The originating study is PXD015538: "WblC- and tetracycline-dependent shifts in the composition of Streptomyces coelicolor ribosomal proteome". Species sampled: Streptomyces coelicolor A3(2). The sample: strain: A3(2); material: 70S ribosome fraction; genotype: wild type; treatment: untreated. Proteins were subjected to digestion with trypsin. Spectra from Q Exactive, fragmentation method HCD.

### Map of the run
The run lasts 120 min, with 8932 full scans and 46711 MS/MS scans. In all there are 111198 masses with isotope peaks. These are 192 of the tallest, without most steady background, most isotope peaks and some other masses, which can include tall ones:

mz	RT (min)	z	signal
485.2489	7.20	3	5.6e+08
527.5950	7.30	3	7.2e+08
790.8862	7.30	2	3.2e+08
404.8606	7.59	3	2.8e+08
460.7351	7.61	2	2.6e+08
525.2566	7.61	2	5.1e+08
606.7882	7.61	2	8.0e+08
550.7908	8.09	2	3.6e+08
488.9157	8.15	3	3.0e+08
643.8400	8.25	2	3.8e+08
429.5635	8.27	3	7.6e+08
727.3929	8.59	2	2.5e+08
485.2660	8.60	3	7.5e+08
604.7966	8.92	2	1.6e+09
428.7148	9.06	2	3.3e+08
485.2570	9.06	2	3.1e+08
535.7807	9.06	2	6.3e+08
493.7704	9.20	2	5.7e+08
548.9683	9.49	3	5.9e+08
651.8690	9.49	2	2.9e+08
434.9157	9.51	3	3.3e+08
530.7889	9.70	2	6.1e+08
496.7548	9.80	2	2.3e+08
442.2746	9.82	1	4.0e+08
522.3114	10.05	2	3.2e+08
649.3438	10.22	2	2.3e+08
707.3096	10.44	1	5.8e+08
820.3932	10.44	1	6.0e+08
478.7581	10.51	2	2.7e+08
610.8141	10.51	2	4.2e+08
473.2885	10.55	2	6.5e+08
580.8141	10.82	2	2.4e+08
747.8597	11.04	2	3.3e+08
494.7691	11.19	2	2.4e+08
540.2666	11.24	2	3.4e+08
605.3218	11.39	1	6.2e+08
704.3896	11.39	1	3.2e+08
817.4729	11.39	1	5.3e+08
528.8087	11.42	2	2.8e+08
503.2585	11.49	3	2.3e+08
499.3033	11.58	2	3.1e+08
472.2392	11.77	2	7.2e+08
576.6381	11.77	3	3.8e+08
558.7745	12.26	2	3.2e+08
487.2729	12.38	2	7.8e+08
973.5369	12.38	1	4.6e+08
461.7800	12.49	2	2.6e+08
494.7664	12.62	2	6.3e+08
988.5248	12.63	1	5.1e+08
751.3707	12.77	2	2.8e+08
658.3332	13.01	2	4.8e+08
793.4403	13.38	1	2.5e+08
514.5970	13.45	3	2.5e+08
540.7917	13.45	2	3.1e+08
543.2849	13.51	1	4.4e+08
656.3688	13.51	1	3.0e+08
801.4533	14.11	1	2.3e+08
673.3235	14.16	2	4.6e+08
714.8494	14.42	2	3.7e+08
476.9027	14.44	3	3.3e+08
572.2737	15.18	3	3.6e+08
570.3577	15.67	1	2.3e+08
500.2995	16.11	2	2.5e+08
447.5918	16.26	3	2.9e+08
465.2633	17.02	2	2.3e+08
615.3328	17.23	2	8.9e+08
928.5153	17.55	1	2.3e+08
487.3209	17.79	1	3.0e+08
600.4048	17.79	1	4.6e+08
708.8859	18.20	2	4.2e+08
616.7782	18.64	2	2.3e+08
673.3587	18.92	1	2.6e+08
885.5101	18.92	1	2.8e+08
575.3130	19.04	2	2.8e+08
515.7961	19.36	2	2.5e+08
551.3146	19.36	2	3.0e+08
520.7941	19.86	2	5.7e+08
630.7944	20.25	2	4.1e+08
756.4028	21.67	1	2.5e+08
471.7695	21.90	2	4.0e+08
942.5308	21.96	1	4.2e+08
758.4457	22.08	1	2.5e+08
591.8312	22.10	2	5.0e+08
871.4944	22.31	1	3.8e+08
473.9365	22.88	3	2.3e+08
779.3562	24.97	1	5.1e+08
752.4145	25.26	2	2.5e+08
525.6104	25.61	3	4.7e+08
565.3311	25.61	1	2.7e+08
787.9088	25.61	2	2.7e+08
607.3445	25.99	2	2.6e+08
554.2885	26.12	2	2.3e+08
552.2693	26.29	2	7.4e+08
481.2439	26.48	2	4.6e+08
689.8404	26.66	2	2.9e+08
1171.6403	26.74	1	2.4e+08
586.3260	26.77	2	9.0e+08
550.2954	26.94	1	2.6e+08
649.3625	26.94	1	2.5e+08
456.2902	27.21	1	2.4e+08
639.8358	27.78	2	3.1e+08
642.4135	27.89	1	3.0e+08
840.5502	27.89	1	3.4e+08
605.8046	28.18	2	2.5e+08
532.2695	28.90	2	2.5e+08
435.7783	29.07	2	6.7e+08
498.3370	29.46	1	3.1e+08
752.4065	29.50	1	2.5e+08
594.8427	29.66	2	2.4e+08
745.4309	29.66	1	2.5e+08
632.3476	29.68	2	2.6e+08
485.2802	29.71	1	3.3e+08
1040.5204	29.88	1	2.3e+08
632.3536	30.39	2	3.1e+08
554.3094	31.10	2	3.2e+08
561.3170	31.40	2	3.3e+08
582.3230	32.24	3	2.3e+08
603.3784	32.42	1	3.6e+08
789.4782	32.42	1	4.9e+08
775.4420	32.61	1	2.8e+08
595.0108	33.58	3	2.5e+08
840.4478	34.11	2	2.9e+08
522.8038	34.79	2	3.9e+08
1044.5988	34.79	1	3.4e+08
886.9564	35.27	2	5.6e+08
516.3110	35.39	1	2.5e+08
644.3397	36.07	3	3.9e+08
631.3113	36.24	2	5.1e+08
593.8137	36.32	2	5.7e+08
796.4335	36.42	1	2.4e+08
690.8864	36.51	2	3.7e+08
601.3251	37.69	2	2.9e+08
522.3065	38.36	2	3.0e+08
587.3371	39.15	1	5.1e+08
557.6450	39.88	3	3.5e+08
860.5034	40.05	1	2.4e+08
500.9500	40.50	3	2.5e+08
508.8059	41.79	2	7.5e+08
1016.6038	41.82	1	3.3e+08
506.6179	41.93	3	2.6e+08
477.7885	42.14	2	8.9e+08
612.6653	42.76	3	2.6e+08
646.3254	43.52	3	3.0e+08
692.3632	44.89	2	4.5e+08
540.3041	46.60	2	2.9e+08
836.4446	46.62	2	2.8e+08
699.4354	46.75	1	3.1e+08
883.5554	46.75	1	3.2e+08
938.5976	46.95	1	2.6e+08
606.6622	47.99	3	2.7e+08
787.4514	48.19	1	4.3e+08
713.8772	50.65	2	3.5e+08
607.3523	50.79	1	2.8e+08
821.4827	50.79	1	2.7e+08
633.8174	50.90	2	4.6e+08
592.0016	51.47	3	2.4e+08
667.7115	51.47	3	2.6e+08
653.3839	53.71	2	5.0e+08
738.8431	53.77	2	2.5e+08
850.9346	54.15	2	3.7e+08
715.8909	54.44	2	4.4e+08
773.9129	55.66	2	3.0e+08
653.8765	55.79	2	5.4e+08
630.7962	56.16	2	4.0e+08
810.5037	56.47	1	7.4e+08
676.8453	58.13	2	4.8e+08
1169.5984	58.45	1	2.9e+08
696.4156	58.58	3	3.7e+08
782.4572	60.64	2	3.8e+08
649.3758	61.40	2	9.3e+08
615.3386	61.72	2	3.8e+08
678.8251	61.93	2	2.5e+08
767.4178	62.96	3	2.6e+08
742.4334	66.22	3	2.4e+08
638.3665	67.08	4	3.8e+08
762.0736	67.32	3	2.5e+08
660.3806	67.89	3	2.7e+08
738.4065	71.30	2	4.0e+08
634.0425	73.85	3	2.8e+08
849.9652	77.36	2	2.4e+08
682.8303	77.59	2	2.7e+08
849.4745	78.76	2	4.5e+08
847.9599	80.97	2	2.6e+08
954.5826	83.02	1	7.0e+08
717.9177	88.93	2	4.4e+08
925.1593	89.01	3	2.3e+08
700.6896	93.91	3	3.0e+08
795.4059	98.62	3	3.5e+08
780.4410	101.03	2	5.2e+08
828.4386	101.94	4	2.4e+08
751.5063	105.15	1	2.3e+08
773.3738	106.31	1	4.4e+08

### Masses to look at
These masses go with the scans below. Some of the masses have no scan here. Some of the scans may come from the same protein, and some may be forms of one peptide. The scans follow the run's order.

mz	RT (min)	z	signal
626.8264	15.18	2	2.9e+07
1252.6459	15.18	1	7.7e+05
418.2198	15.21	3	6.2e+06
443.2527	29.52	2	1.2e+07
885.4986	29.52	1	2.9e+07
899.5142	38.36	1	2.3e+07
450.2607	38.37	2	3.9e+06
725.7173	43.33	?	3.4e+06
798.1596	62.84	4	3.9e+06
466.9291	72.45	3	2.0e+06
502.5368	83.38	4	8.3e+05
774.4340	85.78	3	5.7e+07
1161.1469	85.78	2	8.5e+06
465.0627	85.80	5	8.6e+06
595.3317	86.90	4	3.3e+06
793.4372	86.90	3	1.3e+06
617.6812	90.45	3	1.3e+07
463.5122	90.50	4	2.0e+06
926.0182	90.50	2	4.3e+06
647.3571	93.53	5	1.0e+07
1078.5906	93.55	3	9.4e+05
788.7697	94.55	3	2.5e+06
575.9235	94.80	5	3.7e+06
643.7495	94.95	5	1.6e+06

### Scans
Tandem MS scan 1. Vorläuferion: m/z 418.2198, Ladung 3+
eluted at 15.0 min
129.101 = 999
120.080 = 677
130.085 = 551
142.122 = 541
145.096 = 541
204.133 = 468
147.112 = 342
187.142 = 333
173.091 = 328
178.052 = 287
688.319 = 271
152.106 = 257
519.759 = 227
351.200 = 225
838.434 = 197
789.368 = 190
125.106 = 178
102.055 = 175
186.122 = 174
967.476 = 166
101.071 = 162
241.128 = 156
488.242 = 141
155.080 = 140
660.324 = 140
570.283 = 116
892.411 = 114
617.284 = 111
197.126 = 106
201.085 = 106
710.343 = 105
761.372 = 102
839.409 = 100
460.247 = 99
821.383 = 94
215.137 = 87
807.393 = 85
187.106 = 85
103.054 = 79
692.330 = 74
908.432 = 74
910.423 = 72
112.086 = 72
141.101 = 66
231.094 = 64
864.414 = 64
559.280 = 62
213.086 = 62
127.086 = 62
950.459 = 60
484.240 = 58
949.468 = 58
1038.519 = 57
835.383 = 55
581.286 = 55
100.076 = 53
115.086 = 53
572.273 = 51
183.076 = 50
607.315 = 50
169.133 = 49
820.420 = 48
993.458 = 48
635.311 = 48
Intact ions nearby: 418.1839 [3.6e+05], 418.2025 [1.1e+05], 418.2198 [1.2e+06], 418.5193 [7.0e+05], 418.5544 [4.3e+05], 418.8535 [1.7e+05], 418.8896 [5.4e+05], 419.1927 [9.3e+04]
Peptide call: LTAETRTEFGK [almost certain]
Source protein: Large ribosomal subunit protein bL25 (rplY, Q9K3T9)
What each peak is: y1 = 147.112 | y2 = 204.133 | y3 = 351.200 | y5 = 581.286 | y7 = 838.434 | y8 = 967.476 | y8(2+) = 484.240 | y9 = 1038.519 | y9(2+) = 519.759 | y10(2+) = 570.283 | b2 = 215.137 | y1-18 = 129.101 | y1-17 = 130.085 | y2-18 = 186.122 | y2-17 = 187.106 | y7-18 = 820.420 | y8-18 = 949.468 | b2-18 = 197.126 | a2 = 187.142 | internal ETRT = 488.242 | imm E = 102.055 | imm R-17 = 112.086 | imm F = 120.080

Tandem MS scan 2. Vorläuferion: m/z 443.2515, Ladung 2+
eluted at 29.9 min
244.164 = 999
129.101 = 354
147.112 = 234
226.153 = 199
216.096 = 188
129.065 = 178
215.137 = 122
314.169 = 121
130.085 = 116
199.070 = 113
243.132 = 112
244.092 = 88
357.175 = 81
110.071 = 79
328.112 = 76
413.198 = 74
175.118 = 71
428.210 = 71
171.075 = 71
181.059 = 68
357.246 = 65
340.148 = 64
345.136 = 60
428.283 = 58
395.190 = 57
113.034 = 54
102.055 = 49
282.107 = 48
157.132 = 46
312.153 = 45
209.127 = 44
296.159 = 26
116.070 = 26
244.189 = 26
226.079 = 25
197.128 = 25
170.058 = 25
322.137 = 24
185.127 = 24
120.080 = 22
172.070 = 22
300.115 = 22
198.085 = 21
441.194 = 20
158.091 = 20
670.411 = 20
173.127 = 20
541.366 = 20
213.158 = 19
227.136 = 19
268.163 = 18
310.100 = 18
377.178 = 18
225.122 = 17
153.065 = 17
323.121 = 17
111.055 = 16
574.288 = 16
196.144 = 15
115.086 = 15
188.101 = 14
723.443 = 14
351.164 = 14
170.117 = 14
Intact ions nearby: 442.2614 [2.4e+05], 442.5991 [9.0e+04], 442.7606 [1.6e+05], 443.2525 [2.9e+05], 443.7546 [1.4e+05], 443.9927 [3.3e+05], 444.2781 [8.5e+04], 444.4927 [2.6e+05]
Peptide call: TNELAIPK [almost certain]
Source protein: Large ribosomal subunit protein bL25 (rplY, Q9K3T9)
What each peak is: y1 = 147.112 | y2 = 244.164 | y3 = 357.246 | y4 = 428.283 | y5 = 541.366 | y6 = 670.411 | b2 = 216.096 | b3 = 345.136 | y1-18 = 129.101 | y1-17 = 130.085 | y2-18 = 226.153 | y2-17 = 227.136 | b2-18 = 198.085 | b2-17 = 199.070 | b3-17 = 328.112 | b4-17 = 441.194 | a2 = 188.101 | internal LA-28 = 157.132 | internal LA = 185.127 | internal EL-28 = 215.137 | internal EL-18 = 225.122 | internal NE-18 = 226.079 | internal EL = 243.132 | internal NE = 244.092 | internal ELA-18 = 296.159 | internal ELA = 314.169 | internal NEL = 357.175 | internal NELA = 428.210 | imm E = 102.055

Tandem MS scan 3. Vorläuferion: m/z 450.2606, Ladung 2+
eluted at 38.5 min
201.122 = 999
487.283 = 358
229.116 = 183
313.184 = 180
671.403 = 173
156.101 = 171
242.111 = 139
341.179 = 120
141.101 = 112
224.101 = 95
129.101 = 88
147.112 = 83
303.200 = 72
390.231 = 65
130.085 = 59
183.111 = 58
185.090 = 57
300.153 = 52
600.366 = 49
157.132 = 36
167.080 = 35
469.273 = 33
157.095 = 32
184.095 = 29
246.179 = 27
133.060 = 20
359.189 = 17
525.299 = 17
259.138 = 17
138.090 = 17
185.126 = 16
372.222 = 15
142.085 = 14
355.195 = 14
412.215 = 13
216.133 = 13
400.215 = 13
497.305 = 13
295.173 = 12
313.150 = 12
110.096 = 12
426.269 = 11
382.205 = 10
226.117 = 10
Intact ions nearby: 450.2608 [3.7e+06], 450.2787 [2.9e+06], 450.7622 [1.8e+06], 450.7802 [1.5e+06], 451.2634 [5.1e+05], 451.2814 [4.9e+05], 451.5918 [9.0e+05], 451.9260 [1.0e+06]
Peptide call: DIALPSGVK [almost certain]
Source protein: Large ribosomal subunit protein bL25 (rplY, Q9K3T9)
What each peak is: y1 = 147.112 | y2 = 246.179 | y3 = 303.200 | y4 = 390.231 | y5 = 487.283 | y6 = 600.366 | y7 = 671.403 | b2 = 229.116 | b3 = 300.153 | y1-18 = 129.101 | y1-17 = 130.085 | y4-18 = 372.222 | y5-18 = 469.273 | a2 = 201.122 | internal GV = 157.095 | internal IA-28 = 157.132 | internal PS-18 = 167.080 | internal PS = 185.090 | internal IA = 185.126 | internal PSG-18 = 224.101 | internal PSG = 242.111 | internal PSGV = 341.179 | internal LPSG = 355.195

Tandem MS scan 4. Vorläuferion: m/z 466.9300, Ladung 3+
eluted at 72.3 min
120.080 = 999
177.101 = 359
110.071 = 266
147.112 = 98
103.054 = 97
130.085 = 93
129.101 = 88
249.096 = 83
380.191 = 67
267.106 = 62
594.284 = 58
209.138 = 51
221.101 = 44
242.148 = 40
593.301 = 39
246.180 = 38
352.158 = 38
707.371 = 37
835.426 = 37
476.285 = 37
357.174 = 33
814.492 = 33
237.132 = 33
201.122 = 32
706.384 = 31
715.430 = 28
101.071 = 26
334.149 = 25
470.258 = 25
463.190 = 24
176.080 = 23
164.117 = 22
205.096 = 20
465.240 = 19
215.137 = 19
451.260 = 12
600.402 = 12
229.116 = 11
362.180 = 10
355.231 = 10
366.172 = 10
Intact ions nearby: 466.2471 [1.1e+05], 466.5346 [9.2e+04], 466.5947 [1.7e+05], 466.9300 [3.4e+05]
Peptide call: GFLEHVDLQLVK isolated at M+1 [highly likely]
Source protein: Large ribosomal subunit protein bL25 (rplY, Q9K3T9)
What each peak is: y1 = 147.112 | y2 = 246.180 | y5 = 600.402 | y6 = 715.430 | y7 = 814.492 | y8(2+) = 476.285 | b2 = 205.096 | y1-18 = 129.101 | y1-17 = 130.085 | a2 = 177.101 | internal DL-28 = 201.122 | internal HV-28 = 209.138 | internal DL = 229.116 | internal HV = 237.132 | internal LQ = 242.148 | internal EH-18 = 249.096 | internal EH = 267.106 | internal HVD = 352.158 | internal LQL = 355.231 | internal DLQ = 357.174 | internal LEH-18 = 362.180 | internal EHV = 366.172 | internal LEH = 380.191 | internal HVDL = 465.240 | internal DLQL = 470.258 | imm Q = 101.071 | imm H = 110.071 | imm F = 120.080

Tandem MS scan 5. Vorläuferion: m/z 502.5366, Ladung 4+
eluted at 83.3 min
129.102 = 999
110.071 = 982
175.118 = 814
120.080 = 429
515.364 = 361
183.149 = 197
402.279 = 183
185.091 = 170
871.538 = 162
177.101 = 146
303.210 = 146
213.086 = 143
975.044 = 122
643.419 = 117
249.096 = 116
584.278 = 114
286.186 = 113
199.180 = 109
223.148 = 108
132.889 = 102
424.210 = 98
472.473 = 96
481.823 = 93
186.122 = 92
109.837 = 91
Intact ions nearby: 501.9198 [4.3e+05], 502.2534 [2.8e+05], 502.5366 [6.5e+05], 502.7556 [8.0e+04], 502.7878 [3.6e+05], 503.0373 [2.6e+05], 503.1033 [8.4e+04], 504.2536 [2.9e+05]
Peptide call: DPIKGFLEHVDLQLVKR [highly likely]
Source protein: Large ribosomal subunit protein bL25 (rplY, Q9K3T9)
What each peak is: y1 = 175.118 | y2 = 303.210 | y3 = 402.279 | y4 = 515.364 | y5 = 643.419 | y7 = 871.538 | b2 = 213.086 | y2-17 = 286.186 | a2 = 185.091 | internal KG = 186.122 | imm H = 110.071 | imm F = 120.080

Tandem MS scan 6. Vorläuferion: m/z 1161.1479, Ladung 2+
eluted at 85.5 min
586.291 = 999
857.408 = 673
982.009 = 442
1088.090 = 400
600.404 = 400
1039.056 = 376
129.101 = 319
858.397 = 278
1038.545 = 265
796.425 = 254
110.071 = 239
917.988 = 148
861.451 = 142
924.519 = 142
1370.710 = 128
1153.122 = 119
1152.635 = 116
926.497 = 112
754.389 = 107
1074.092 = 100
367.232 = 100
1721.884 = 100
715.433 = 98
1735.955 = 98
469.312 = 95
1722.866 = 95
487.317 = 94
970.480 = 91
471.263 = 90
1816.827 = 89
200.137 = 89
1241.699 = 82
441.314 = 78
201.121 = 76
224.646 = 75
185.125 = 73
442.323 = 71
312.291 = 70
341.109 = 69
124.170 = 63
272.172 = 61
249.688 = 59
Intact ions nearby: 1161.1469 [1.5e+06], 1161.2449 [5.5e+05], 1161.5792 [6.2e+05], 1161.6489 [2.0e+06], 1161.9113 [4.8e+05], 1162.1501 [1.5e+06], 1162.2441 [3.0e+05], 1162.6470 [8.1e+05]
Peptide call: SVQRDPIKGFLEHVDLQLVK [almost certain]
Source protein: Large ribosomal subunit protein bL25 (rplY, Q9K3T9)
What each peak is: y4 = 487.317 | y5 = 600.404 | y6 = 715.433 | b4 = 471.263 | b5 = 586.291 | b7 = 796.425 | b8 = 924.519 | b11 = 1241.699 | b15 = 1721.884 | b15(2+) = 861.451 | b16(2+) = 917.988 | b17(2+) = 982.009 | b19(2+) = 1088.090 | y1-18 = 129.101 | y4-18 = 469.312 | p-17(2+) = 1152.635 | imm H = 110.071

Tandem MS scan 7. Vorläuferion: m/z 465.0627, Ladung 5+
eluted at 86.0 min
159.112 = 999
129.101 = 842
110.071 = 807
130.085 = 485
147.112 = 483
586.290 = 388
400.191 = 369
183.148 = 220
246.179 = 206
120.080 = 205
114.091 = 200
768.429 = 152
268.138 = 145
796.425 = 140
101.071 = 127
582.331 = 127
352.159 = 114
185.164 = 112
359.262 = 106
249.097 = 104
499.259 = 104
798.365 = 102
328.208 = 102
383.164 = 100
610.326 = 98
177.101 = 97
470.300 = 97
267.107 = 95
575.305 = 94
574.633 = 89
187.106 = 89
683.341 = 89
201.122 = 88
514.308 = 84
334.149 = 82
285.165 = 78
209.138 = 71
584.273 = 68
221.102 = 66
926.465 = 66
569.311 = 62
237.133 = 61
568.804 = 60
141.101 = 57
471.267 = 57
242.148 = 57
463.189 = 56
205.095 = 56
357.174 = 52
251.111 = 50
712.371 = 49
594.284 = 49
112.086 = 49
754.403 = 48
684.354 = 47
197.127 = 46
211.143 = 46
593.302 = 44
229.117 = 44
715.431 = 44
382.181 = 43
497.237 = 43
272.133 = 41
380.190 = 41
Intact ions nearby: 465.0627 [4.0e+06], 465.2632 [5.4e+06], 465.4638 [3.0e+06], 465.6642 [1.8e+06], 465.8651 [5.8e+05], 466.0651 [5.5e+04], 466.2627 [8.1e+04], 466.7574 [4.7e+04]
Same neutral mass as scan 6, in a different charge state and at about the same time. Shared peaks include scan 6's b4, b5, b7 and y6.
Peptide call: SVQRDPIKGFLEHVDLQLVK [almost certain]
Source protein: Large ribosomal subunit protein bL25 (rplY, Q9K3T9)
What each peak is: y1 = 147.112 | y2 = 246.179 | y3 = 359.262 | y6 = 715.431 | b2 = 187.106 | b4 = 471.267 | b5 = 586.290 | b6 = 683.341 | b7 = 796.425 | b13(2+) = 754.403 | b15(3+) = 574.633 | y1-18 = 129.101 | y1-17 = 130.085 | a2 = 159.112 | a7 = 768.429 | internal GF-28 = 177.101 | internal PI-28 = 183.148 | internal DL-28 = 201.122 | internal GF = 205.095 | internal HV-28 = 209.138 | internal PI = 211.143 | internal DL = 229.117 | internal HV = 237.133 | internal LQ = 242.148 | internal EH-18 = 249.097 | internal EH = 267.107 | internal RD = 272.133 | internal QR = 285.165 | internal HVD = 352.159 | internal DLQ = 357.174 | internal LEH = 380.190 | internal QRD = 400.191 | internal VQRD = 499.259 | imm Q = 101.071 | imm H = 110.071 | imm R-17 = 112.086 | imm F = 120.080

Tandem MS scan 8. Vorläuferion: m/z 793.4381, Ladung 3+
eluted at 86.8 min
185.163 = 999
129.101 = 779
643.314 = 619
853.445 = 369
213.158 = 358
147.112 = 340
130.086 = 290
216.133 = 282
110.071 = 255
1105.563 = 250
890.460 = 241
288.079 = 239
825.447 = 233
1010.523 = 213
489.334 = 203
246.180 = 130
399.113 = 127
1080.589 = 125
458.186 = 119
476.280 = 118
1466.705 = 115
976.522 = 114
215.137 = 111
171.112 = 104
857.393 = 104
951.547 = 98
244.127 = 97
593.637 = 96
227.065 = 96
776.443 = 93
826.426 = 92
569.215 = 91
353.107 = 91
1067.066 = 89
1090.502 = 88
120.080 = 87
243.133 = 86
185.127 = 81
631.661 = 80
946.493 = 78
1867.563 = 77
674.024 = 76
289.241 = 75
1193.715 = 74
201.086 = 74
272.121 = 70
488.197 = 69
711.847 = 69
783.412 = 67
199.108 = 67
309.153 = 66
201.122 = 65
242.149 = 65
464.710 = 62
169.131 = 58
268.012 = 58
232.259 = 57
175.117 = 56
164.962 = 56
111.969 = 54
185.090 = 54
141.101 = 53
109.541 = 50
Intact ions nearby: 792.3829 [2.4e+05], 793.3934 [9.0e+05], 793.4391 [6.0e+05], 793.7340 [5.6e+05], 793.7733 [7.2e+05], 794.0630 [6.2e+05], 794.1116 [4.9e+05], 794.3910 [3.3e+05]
Peptide call: [+57.0215]-SVQRDPIKGFLEHVDLQLVK [less likely]
Source protein: Large ribosomal subunit protein bL25 (rplY, Q9K3T9), if the peptide is right
What each peak is: y1 = 147.112 | y2 = 246.180 | y8 = 951.547 | y8(2+) = 476.280 | y9 = 1080.589 | b2 = 244.127 | b5 = 643.314 | b7 = 853.445 | b16(2+) = 946.493 | b17(2+) = 1010.523 | b18(2+) = 1067.066 | y1-18 = 129.101 | y1-17 = 130.086 | a2 = 216.133 | a7 = 825.447 | imm H = 110.071 | imm F = 120.080

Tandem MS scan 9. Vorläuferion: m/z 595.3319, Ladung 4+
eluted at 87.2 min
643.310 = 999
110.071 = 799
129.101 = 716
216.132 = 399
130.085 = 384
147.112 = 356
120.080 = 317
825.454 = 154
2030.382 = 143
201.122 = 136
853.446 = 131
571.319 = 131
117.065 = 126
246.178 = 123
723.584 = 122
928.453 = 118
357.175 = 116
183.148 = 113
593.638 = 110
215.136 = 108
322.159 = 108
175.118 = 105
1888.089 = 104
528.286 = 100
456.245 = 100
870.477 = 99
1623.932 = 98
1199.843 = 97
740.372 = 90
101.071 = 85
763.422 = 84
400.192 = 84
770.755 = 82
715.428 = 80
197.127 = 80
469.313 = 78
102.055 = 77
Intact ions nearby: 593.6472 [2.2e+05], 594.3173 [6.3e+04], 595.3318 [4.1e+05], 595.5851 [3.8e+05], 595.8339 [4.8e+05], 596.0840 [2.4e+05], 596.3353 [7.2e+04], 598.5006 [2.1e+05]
Peptide call: [+57.0215]-SVQRDPIKGFLEHVDLQLVK [less likely]
Source protein: Large ribosomal subunit protein bL25 (rplY, Q9K3T9), if the peptide is right
What each peak is: y1 = 147.112 | y2 = 246.178 | y6 = 715.428 | b4 = 528.286 | b5 = 643.310 | b5(2+) = 322.159 | b7 = 853.446 | b15(3+) = 593.638 | y1-18 = 129.101 | y1-17 = 130.085 | y4-18 = 469.313 | a1 = 117.065 | a2 = 216.132 | a7 = 825.454 | internal DLQ = 357.175 | internal QRD = 400.192 | internal VDLQ = 456.245 | imm Q = 101.071 | imm E = 102.055 | imm H = 110.071 | imm F = 120.080

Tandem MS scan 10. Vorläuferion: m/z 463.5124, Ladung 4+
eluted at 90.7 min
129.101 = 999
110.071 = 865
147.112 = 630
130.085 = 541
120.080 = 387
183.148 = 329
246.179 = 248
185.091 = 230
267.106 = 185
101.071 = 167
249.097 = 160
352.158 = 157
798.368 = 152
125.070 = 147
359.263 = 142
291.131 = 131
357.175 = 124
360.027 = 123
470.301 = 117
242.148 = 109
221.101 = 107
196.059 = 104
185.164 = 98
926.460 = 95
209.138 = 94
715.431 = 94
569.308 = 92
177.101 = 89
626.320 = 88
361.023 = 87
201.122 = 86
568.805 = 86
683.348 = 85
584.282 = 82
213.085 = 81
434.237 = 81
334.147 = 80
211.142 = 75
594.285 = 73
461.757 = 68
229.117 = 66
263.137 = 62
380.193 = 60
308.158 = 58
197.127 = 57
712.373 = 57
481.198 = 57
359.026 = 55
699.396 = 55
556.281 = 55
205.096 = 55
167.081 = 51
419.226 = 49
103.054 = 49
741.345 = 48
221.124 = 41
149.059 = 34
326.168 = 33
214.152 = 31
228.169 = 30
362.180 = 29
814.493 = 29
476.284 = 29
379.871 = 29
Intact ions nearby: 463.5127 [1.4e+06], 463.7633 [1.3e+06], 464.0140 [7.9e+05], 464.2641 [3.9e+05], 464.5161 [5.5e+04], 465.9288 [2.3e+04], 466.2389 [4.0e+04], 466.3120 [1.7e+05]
Relative to scan 5, the neutral mass is about 156.10 Da lighter. Shared peaks include that scan's b2. Shifted by that mass: that scan's y2 to 147.112 (y1 here), y3 to 246.179 (y2 here), y4 to 359.263 (y3 here), y7 to 715.431 (y6 here).
Peptide call: DPIKGFLEHVDLQLVK [almost certain]
Source protein: Large ribosomal subunit protein bL25 (rplY, Q9K3T9)
What each peak is: y1 = 147.112 | y2 = 246.179 | y3 = 359.263 | y6 = 715.431 | y7 = 814.493 | y8(2+) = 476.284 | y12(2+) = 699.396 | b2 = 213.085 | b3 = 326.168 | b10(2+) = 568.805 | b11(2+) = 626.320 | y1-18 = 129.101 | y1-17 = 130.085 | y2-18 = 228.169 | y4-17 = 470.301 | b3-18 = 308.158 | a2 = 185.091 | internal GF-28 = 177.101 | internal PI-28 = 183.148 | internal DL-28 = 201.122 | internal GF = 205.096 | internal PI = 211.142 | internal LQ-28 = 214.152 | internal DL = 229.117 | internal LQ = 242.148 | internal EH-18 = 249.097 | internal EH = 267.106 | internal HVD = 352.158 | internal DLQ = 357.175 | internal LEH-18 = 362.180 | internal LEH = 380.193 | internal EHVD = 481.198 | imm Q = 101.071 | imm H = 110.071 | imm F = 120.080 | b10(2+) M+1 = 569.308

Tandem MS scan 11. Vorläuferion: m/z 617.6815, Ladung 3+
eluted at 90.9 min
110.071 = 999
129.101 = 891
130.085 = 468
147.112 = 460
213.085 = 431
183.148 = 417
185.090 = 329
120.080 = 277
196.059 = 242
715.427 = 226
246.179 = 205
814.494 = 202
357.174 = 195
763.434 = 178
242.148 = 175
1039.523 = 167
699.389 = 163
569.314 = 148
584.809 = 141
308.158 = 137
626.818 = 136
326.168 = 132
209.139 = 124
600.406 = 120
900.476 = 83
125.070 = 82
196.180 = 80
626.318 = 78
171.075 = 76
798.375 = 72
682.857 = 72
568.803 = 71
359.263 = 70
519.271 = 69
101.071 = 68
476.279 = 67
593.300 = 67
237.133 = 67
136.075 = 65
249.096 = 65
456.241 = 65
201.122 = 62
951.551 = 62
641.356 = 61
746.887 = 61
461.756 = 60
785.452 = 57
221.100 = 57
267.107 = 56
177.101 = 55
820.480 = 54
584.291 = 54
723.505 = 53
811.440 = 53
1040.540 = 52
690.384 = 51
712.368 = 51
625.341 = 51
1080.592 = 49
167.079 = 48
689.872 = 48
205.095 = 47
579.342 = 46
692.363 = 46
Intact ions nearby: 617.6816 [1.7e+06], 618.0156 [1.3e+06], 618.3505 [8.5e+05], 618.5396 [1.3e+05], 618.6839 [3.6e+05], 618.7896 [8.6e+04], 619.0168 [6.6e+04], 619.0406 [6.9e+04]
The same neutral mass as scan 10, in a different charge state and at about the same time. The peaks in common include scan 10's b11(2+), y1, y2, y3, y6, y7, y8(2+) and y12(2+).
Peptide call: DPIKGFLEHVDLQLVK [almost certain]
Source protein: Large ribosomal subunit protein bL25 (rplY, Q9K3T9)
What each peak is: y1 = 147.112 | y2 = 246.179 | y3 = 359.263 | y5 = 600.406 | y6 = 715.427 | y7 = 814.494 | y8 = 951.551 | y8(2+) = 476.279 | y9 = 1080.592 | y12(2+) = 699.389 | y13(2+) = 763.434 | b2 = 213.085 | b3 = 326.168 | b8 = 900.476 | b9(2+) = 519.271 | b10(2+) = 568.803 | b11(2+) = 626.318 | b12(2+) = 682.857 | b13(2+) = 746.887 | y1-18 = 129.101 | y1-17 = 130.085 | y12-18(2+) = 690.384 | b3-18 = 308.158 | a2 = 185.090 | internal GF-28 = 177.101 | internal GF = 205.095 | internal HV-28 = 209.139 | internal HV = 237.133 | internal LQ = 242.148 | internal EH-18 = 249.096 | internal EH = 267.107 | internal DLQ = 357.174 | internal VDLQ = 456.241 | imm Q = 101.071 | imm H = 110.071 | imm F = 120.080

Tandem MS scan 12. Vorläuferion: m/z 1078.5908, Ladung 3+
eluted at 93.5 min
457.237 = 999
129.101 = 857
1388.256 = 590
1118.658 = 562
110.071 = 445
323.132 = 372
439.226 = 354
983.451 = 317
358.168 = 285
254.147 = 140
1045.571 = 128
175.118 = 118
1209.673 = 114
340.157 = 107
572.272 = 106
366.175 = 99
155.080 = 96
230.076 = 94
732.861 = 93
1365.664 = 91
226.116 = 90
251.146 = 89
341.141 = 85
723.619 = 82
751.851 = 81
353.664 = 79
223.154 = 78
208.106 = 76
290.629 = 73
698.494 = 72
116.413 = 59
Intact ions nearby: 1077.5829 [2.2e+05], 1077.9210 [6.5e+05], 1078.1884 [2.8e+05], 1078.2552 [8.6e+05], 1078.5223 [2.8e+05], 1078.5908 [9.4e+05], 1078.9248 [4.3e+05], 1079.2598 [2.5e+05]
Peptide call: DNKVPGVLYGHGSDPLHLTLPGHELLLALR isolated at M+2 [about even]
Source protein: Large ribosomal subunit protein bL25 (rplY, Q9K3T9), if the peptide is right
What each peak is: y1 = 175.118 | y6 = 698.494 | y10 = 1118.658 | y26(2+) = 1388.256 | b2 = 230.076 | b3 = 358.168 | b4 = 457.237 | b3-18 = 340.157 | b3-17 = 341.141 | b4-18 = 439.226 | internal PG = 155.080 | internal LH-28 = 223.154 | internal LH = 251.146 | internal VPG = 254.147 | imm H = 110.071

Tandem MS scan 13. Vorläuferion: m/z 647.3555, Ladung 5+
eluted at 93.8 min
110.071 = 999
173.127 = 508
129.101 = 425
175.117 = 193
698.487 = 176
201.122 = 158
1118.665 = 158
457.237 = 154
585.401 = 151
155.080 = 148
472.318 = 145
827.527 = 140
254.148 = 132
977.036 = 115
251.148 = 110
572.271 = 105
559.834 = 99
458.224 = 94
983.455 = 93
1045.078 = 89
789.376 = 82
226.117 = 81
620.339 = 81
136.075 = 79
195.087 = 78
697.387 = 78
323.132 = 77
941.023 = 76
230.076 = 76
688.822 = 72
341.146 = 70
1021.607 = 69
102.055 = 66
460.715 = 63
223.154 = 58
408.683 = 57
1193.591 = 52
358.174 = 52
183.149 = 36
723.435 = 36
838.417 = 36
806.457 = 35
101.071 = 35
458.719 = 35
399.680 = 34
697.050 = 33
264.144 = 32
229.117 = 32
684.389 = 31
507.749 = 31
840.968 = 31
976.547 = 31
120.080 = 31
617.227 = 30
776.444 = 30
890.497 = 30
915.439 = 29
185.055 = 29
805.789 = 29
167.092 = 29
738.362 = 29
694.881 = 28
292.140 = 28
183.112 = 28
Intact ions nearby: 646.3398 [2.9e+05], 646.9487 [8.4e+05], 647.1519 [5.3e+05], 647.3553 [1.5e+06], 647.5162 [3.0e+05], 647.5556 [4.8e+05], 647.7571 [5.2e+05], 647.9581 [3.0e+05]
Peptide call: DNKVPGVLYGHGSDPLHLTLPGHELLLALR isolated at M+1 [highly likely]
Source protein: Large ribosomal subunit protein bL25 (rplY, Q9K3T9)
What each peak is: y1 = 175.117 | y4 = 472.318 | y5 = 585.401 | y6 = 698.487 | y7 = 827.527 | y9 = 1021.607 | y10 = 1118.665 | y10(2+) = 559.834 | y13(2+) = 723.435 | b2 = 230.076 | b3 = 358.174 | b4 = 457.237 | b4(2+) = 229.117 | b3-17 = 341.146 | internal PG = 155.080 | internal GH-28 = 167.092 | internal GH = 195.087 | internal LH-28 = 223.154 | internal LH = 251.148 | internal VPG = 254.148 | internal PGH = 292.140 | imm E = 102.055 | imm H = 110.071 | imm Y = 136.075

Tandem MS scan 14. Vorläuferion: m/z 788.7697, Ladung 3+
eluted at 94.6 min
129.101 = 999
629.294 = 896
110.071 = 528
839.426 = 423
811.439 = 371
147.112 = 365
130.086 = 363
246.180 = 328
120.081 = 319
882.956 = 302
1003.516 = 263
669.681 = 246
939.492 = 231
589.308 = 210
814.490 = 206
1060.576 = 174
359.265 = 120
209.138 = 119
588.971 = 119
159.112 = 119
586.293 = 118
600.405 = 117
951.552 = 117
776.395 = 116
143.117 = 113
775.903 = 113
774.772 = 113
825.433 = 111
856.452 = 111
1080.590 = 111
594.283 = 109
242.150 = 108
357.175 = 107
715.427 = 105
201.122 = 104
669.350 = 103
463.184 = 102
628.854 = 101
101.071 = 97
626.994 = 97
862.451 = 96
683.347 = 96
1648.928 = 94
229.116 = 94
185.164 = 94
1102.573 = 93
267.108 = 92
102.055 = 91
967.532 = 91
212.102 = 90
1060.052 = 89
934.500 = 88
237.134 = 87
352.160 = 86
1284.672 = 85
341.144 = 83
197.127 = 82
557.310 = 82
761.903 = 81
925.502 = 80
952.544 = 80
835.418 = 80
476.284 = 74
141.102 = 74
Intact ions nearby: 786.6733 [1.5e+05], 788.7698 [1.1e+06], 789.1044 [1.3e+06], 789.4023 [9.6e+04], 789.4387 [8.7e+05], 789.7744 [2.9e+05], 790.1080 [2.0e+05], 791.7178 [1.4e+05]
Relative to scan 6, this peptide measures about 43.01 Da heavier. Recurring here: scan 6's y5 and y6. Moved by the same mass, divided by the ion's charge: that scan's b5 to 629.294, b7 to 839.426, b8 to 967.532, b15(2+) to 882.956, b16(2+) to 939.492.
Peptide call: [+43.0058]-SVQRDPIKGFLEHVDLQLVK [more likely than not]
Source protein: Large ribosomal subunit protein bL25 (rplY, Q9K3T9), if the peptide is right
What each peak is: y1 = 147.112 | y2 = 246.180 | y3 = 359.265 | y5 = 600.405 | y6 = 715.427 | y7 = 814.490 | y8 = 951.552 | y8(2+) = 476.284 | y9 = 1080.590 | b5 = 629.294 | b7 = 839.426 | b8 = 967.532 | b11 = 1284.672 | b13(2+) = 775.903 | b14(2+) = 825.433 | b15(2+) = 882.956 | b16(2+) = 939.492 | b17(2+) = 1003.516 | b18(2+) = 1060.052 | y1-18 = 129.101 | y1-17 = 130.086 | b2-18 = 212.102 | b3-17 = 341.144 | a7 = 811.439 | internal DL-28 = 201.122 | internal HV-28 = 209.138 | internal DL = 229.116 | internal HV = 237.134 | internal LQ = 242.150 | internal EH = 267.108 | internal HVD = 352.160 | internal DLQ = 357.175 | imm Q = 101.071 | imm E = 102.055 | imm H = 110.071 | imm F = 120.081

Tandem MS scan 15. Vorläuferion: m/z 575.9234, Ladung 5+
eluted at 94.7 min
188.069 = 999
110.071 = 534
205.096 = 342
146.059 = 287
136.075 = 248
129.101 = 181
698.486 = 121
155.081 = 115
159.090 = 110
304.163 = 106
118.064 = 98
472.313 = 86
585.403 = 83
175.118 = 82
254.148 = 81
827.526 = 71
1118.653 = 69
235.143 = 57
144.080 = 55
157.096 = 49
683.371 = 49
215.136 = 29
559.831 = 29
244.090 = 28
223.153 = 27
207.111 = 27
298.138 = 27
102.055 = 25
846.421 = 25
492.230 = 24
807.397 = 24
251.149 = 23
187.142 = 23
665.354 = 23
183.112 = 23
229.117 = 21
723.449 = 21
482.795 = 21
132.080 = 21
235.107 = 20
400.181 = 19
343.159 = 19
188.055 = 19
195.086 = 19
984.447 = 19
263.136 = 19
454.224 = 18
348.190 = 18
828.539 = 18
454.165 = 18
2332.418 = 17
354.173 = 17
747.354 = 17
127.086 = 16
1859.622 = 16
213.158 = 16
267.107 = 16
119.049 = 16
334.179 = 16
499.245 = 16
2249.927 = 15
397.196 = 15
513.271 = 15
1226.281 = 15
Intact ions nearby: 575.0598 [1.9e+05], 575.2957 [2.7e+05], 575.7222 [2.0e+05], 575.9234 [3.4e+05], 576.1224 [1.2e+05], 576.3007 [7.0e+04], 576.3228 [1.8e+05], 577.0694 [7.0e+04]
Peptide call: VPGVLYGHGSDPLHLTLPGHELLLALR isolated at M+1 [highly likely]
Source protein: Large ribosomal subunit protein bL25 (rplY, Q9K3T9)
What each peak is: y1 = 175.118 | y4 = 472.313 | y5 = 585.403 | y6 = 698.486 | y7 = 827.526 | y8(2+) = 482.795 | y10 = 1118.653 | y10(2+) = 559.831 | y13(2+) = 723.449 | b3 = 254.148 | imm E = 102.055 | imm H = 110.071 | imm Y = 136.075

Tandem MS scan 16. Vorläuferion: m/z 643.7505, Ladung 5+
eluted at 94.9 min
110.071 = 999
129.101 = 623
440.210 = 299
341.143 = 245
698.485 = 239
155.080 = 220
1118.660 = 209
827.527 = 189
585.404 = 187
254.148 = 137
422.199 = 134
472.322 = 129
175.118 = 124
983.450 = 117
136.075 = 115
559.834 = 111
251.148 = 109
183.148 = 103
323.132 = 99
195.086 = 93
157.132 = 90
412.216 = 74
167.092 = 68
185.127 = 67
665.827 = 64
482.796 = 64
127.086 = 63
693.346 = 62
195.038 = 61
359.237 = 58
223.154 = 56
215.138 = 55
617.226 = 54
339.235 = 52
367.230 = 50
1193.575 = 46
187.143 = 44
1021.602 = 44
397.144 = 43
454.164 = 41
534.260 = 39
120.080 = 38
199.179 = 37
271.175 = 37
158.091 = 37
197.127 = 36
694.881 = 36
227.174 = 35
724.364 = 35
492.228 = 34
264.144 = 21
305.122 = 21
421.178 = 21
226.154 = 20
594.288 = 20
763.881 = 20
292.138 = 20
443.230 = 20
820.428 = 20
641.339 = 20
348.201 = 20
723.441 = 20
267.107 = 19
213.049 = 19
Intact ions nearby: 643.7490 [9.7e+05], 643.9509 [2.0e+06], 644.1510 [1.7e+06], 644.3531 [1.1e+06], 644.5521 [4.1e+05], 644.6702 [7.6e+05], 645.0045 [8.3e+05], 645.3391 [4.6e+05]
Peptide call: DN[-17.0265]KVPGVLYGHGSDPLHLTLPGHELLLALR [more likely than not]
Source protein: Large ribosomal subunit protein bL25 (rplY, Q9K3T9), if the peptide is right
What each peak is: y1 = 175.118 | y3 = 359.237 | y4 = 472.322 | y5 = 585.404 | y6 = 698.485 | y7 = 827.527 | y8(2+) = 482.796 | y9 = 1021.602 | y10 = 1118.660 | y10(2+) = 559.834 | y13(2+) = 723.441 | b2 = 213.049 | b3 = 341.143 | b4 = 440.210 | b6 = 594.288 | b7 = 693.346 | y1-17 = 158.091 | y2-17 = 271.175 | b2-18 = 195.038 | b3-18 = 323.132 | b4-18 = 422.199 | a4 = 412.216 | internal PG-28 = 127.086 | internal PG = 155.080 | internal LA-28 = 157.132 | internal GH-28 = 167.092 | internal LA = 185.127 | internal LT-28 = 187.143 | internal GH = 195.086 | internal VP = 197.127 | internal LL-28 = 199.179 | internal LT = 215.138 | internal LH-28 = 223.154 | internal LL = 227.174 | internal LH = 251.148 | internal VPG = 254.148 | internal HE = 267.107 | internal PGH = 292.138 | internal PLH = 348.201 | internal PGVL = 367.230 | internal HGSD = 397.144 | internal PGHE = 421.178 | internal PGHEL = 534.260 | imm H = 110.071 | imm Y = 136.075

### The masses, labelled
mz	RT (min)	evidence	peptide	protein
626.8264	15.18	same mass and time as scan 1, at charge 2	LTAETRTEFGK	rplY
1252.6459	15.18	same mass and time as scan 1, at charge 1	LTAETRTEFGK	rplY
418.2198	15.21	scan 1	LTAETRTEFGK	rplY
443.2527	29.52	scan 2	TNELAIPK	rplY
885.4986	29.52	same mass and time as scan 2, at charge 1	TNELAIPK	rplY
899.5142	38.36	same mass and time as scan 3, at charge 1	DIALPSGVK	rplY
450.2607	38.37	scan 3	DIALPSGVK	rplY
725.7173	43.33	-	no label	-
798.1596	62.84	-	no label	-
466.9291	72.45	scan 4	GFLEHVDLQLVK isolated at M+1	rplY
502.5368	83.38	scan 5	DPIKGFLEHVDLQLVKR	rplY
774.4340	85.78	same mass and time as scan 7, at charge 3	SVQRDPIKGFLEHVDLQLVK	rplY
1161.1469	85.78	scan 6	SVQRDPIKGFLEHVDLQLVK	rplY
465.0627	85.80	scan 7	SVQRDPIKGFLEHVDLQLVK	rplY
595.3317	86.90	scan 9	[+57.0215]-SVQRDPIKGFLEHVDLQLVK (only a guess)	rplY, if the peptide is right
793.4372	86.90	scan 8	[+57.0215]-SVQRDPIKGFLEHVDLQLVK (only a guess)	rplY, if the peptide is right
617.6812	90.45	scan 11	DPIKGFLEHVDLQLVK	rplY
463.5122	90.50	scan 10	DPIKGFLEHVDLQLVK	rplY
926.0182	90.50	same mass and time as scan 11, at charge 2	DPIKGFLEHVDLQLVK	rplY
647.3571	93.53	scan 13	DNKVPGVLYGHGSDPLHLTLPGHELLLALR isolated at M+1	rplY
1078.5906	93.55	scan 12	DNKVPGVLYGHGSDPLHLTLPGHELLLALR isolated at M+2 (uncertain)	rplY, if the peptide is right
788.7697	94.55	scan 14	[+43.0058]-SVQRDPIKGFLEHVDLQLVK (uncertain)	rplY, if the peptide is right
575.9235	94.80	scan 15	VPGVLYGHGSDPLHLTLPGHELLLALR isolated at M+1	rplY
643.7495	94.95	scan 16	DN[-17.0265]KVPGVLYGHGSDPLHLTLPGHELLLALR (uncertain)	rplY, if the peptide is right

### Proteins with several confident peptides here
- Scans 1, 2, 3, 4, 5, 6, 7, 10, 11, 13 and 15: 9 peptides of Large ribosomal subunit protein bL25 (rplY, Q9K3T9). These scans cover residues 6-16, 25-54, 68-96 and 156-164 of its 198 residues. Scans 8, 9, 12, 14 and 16 may belong here too.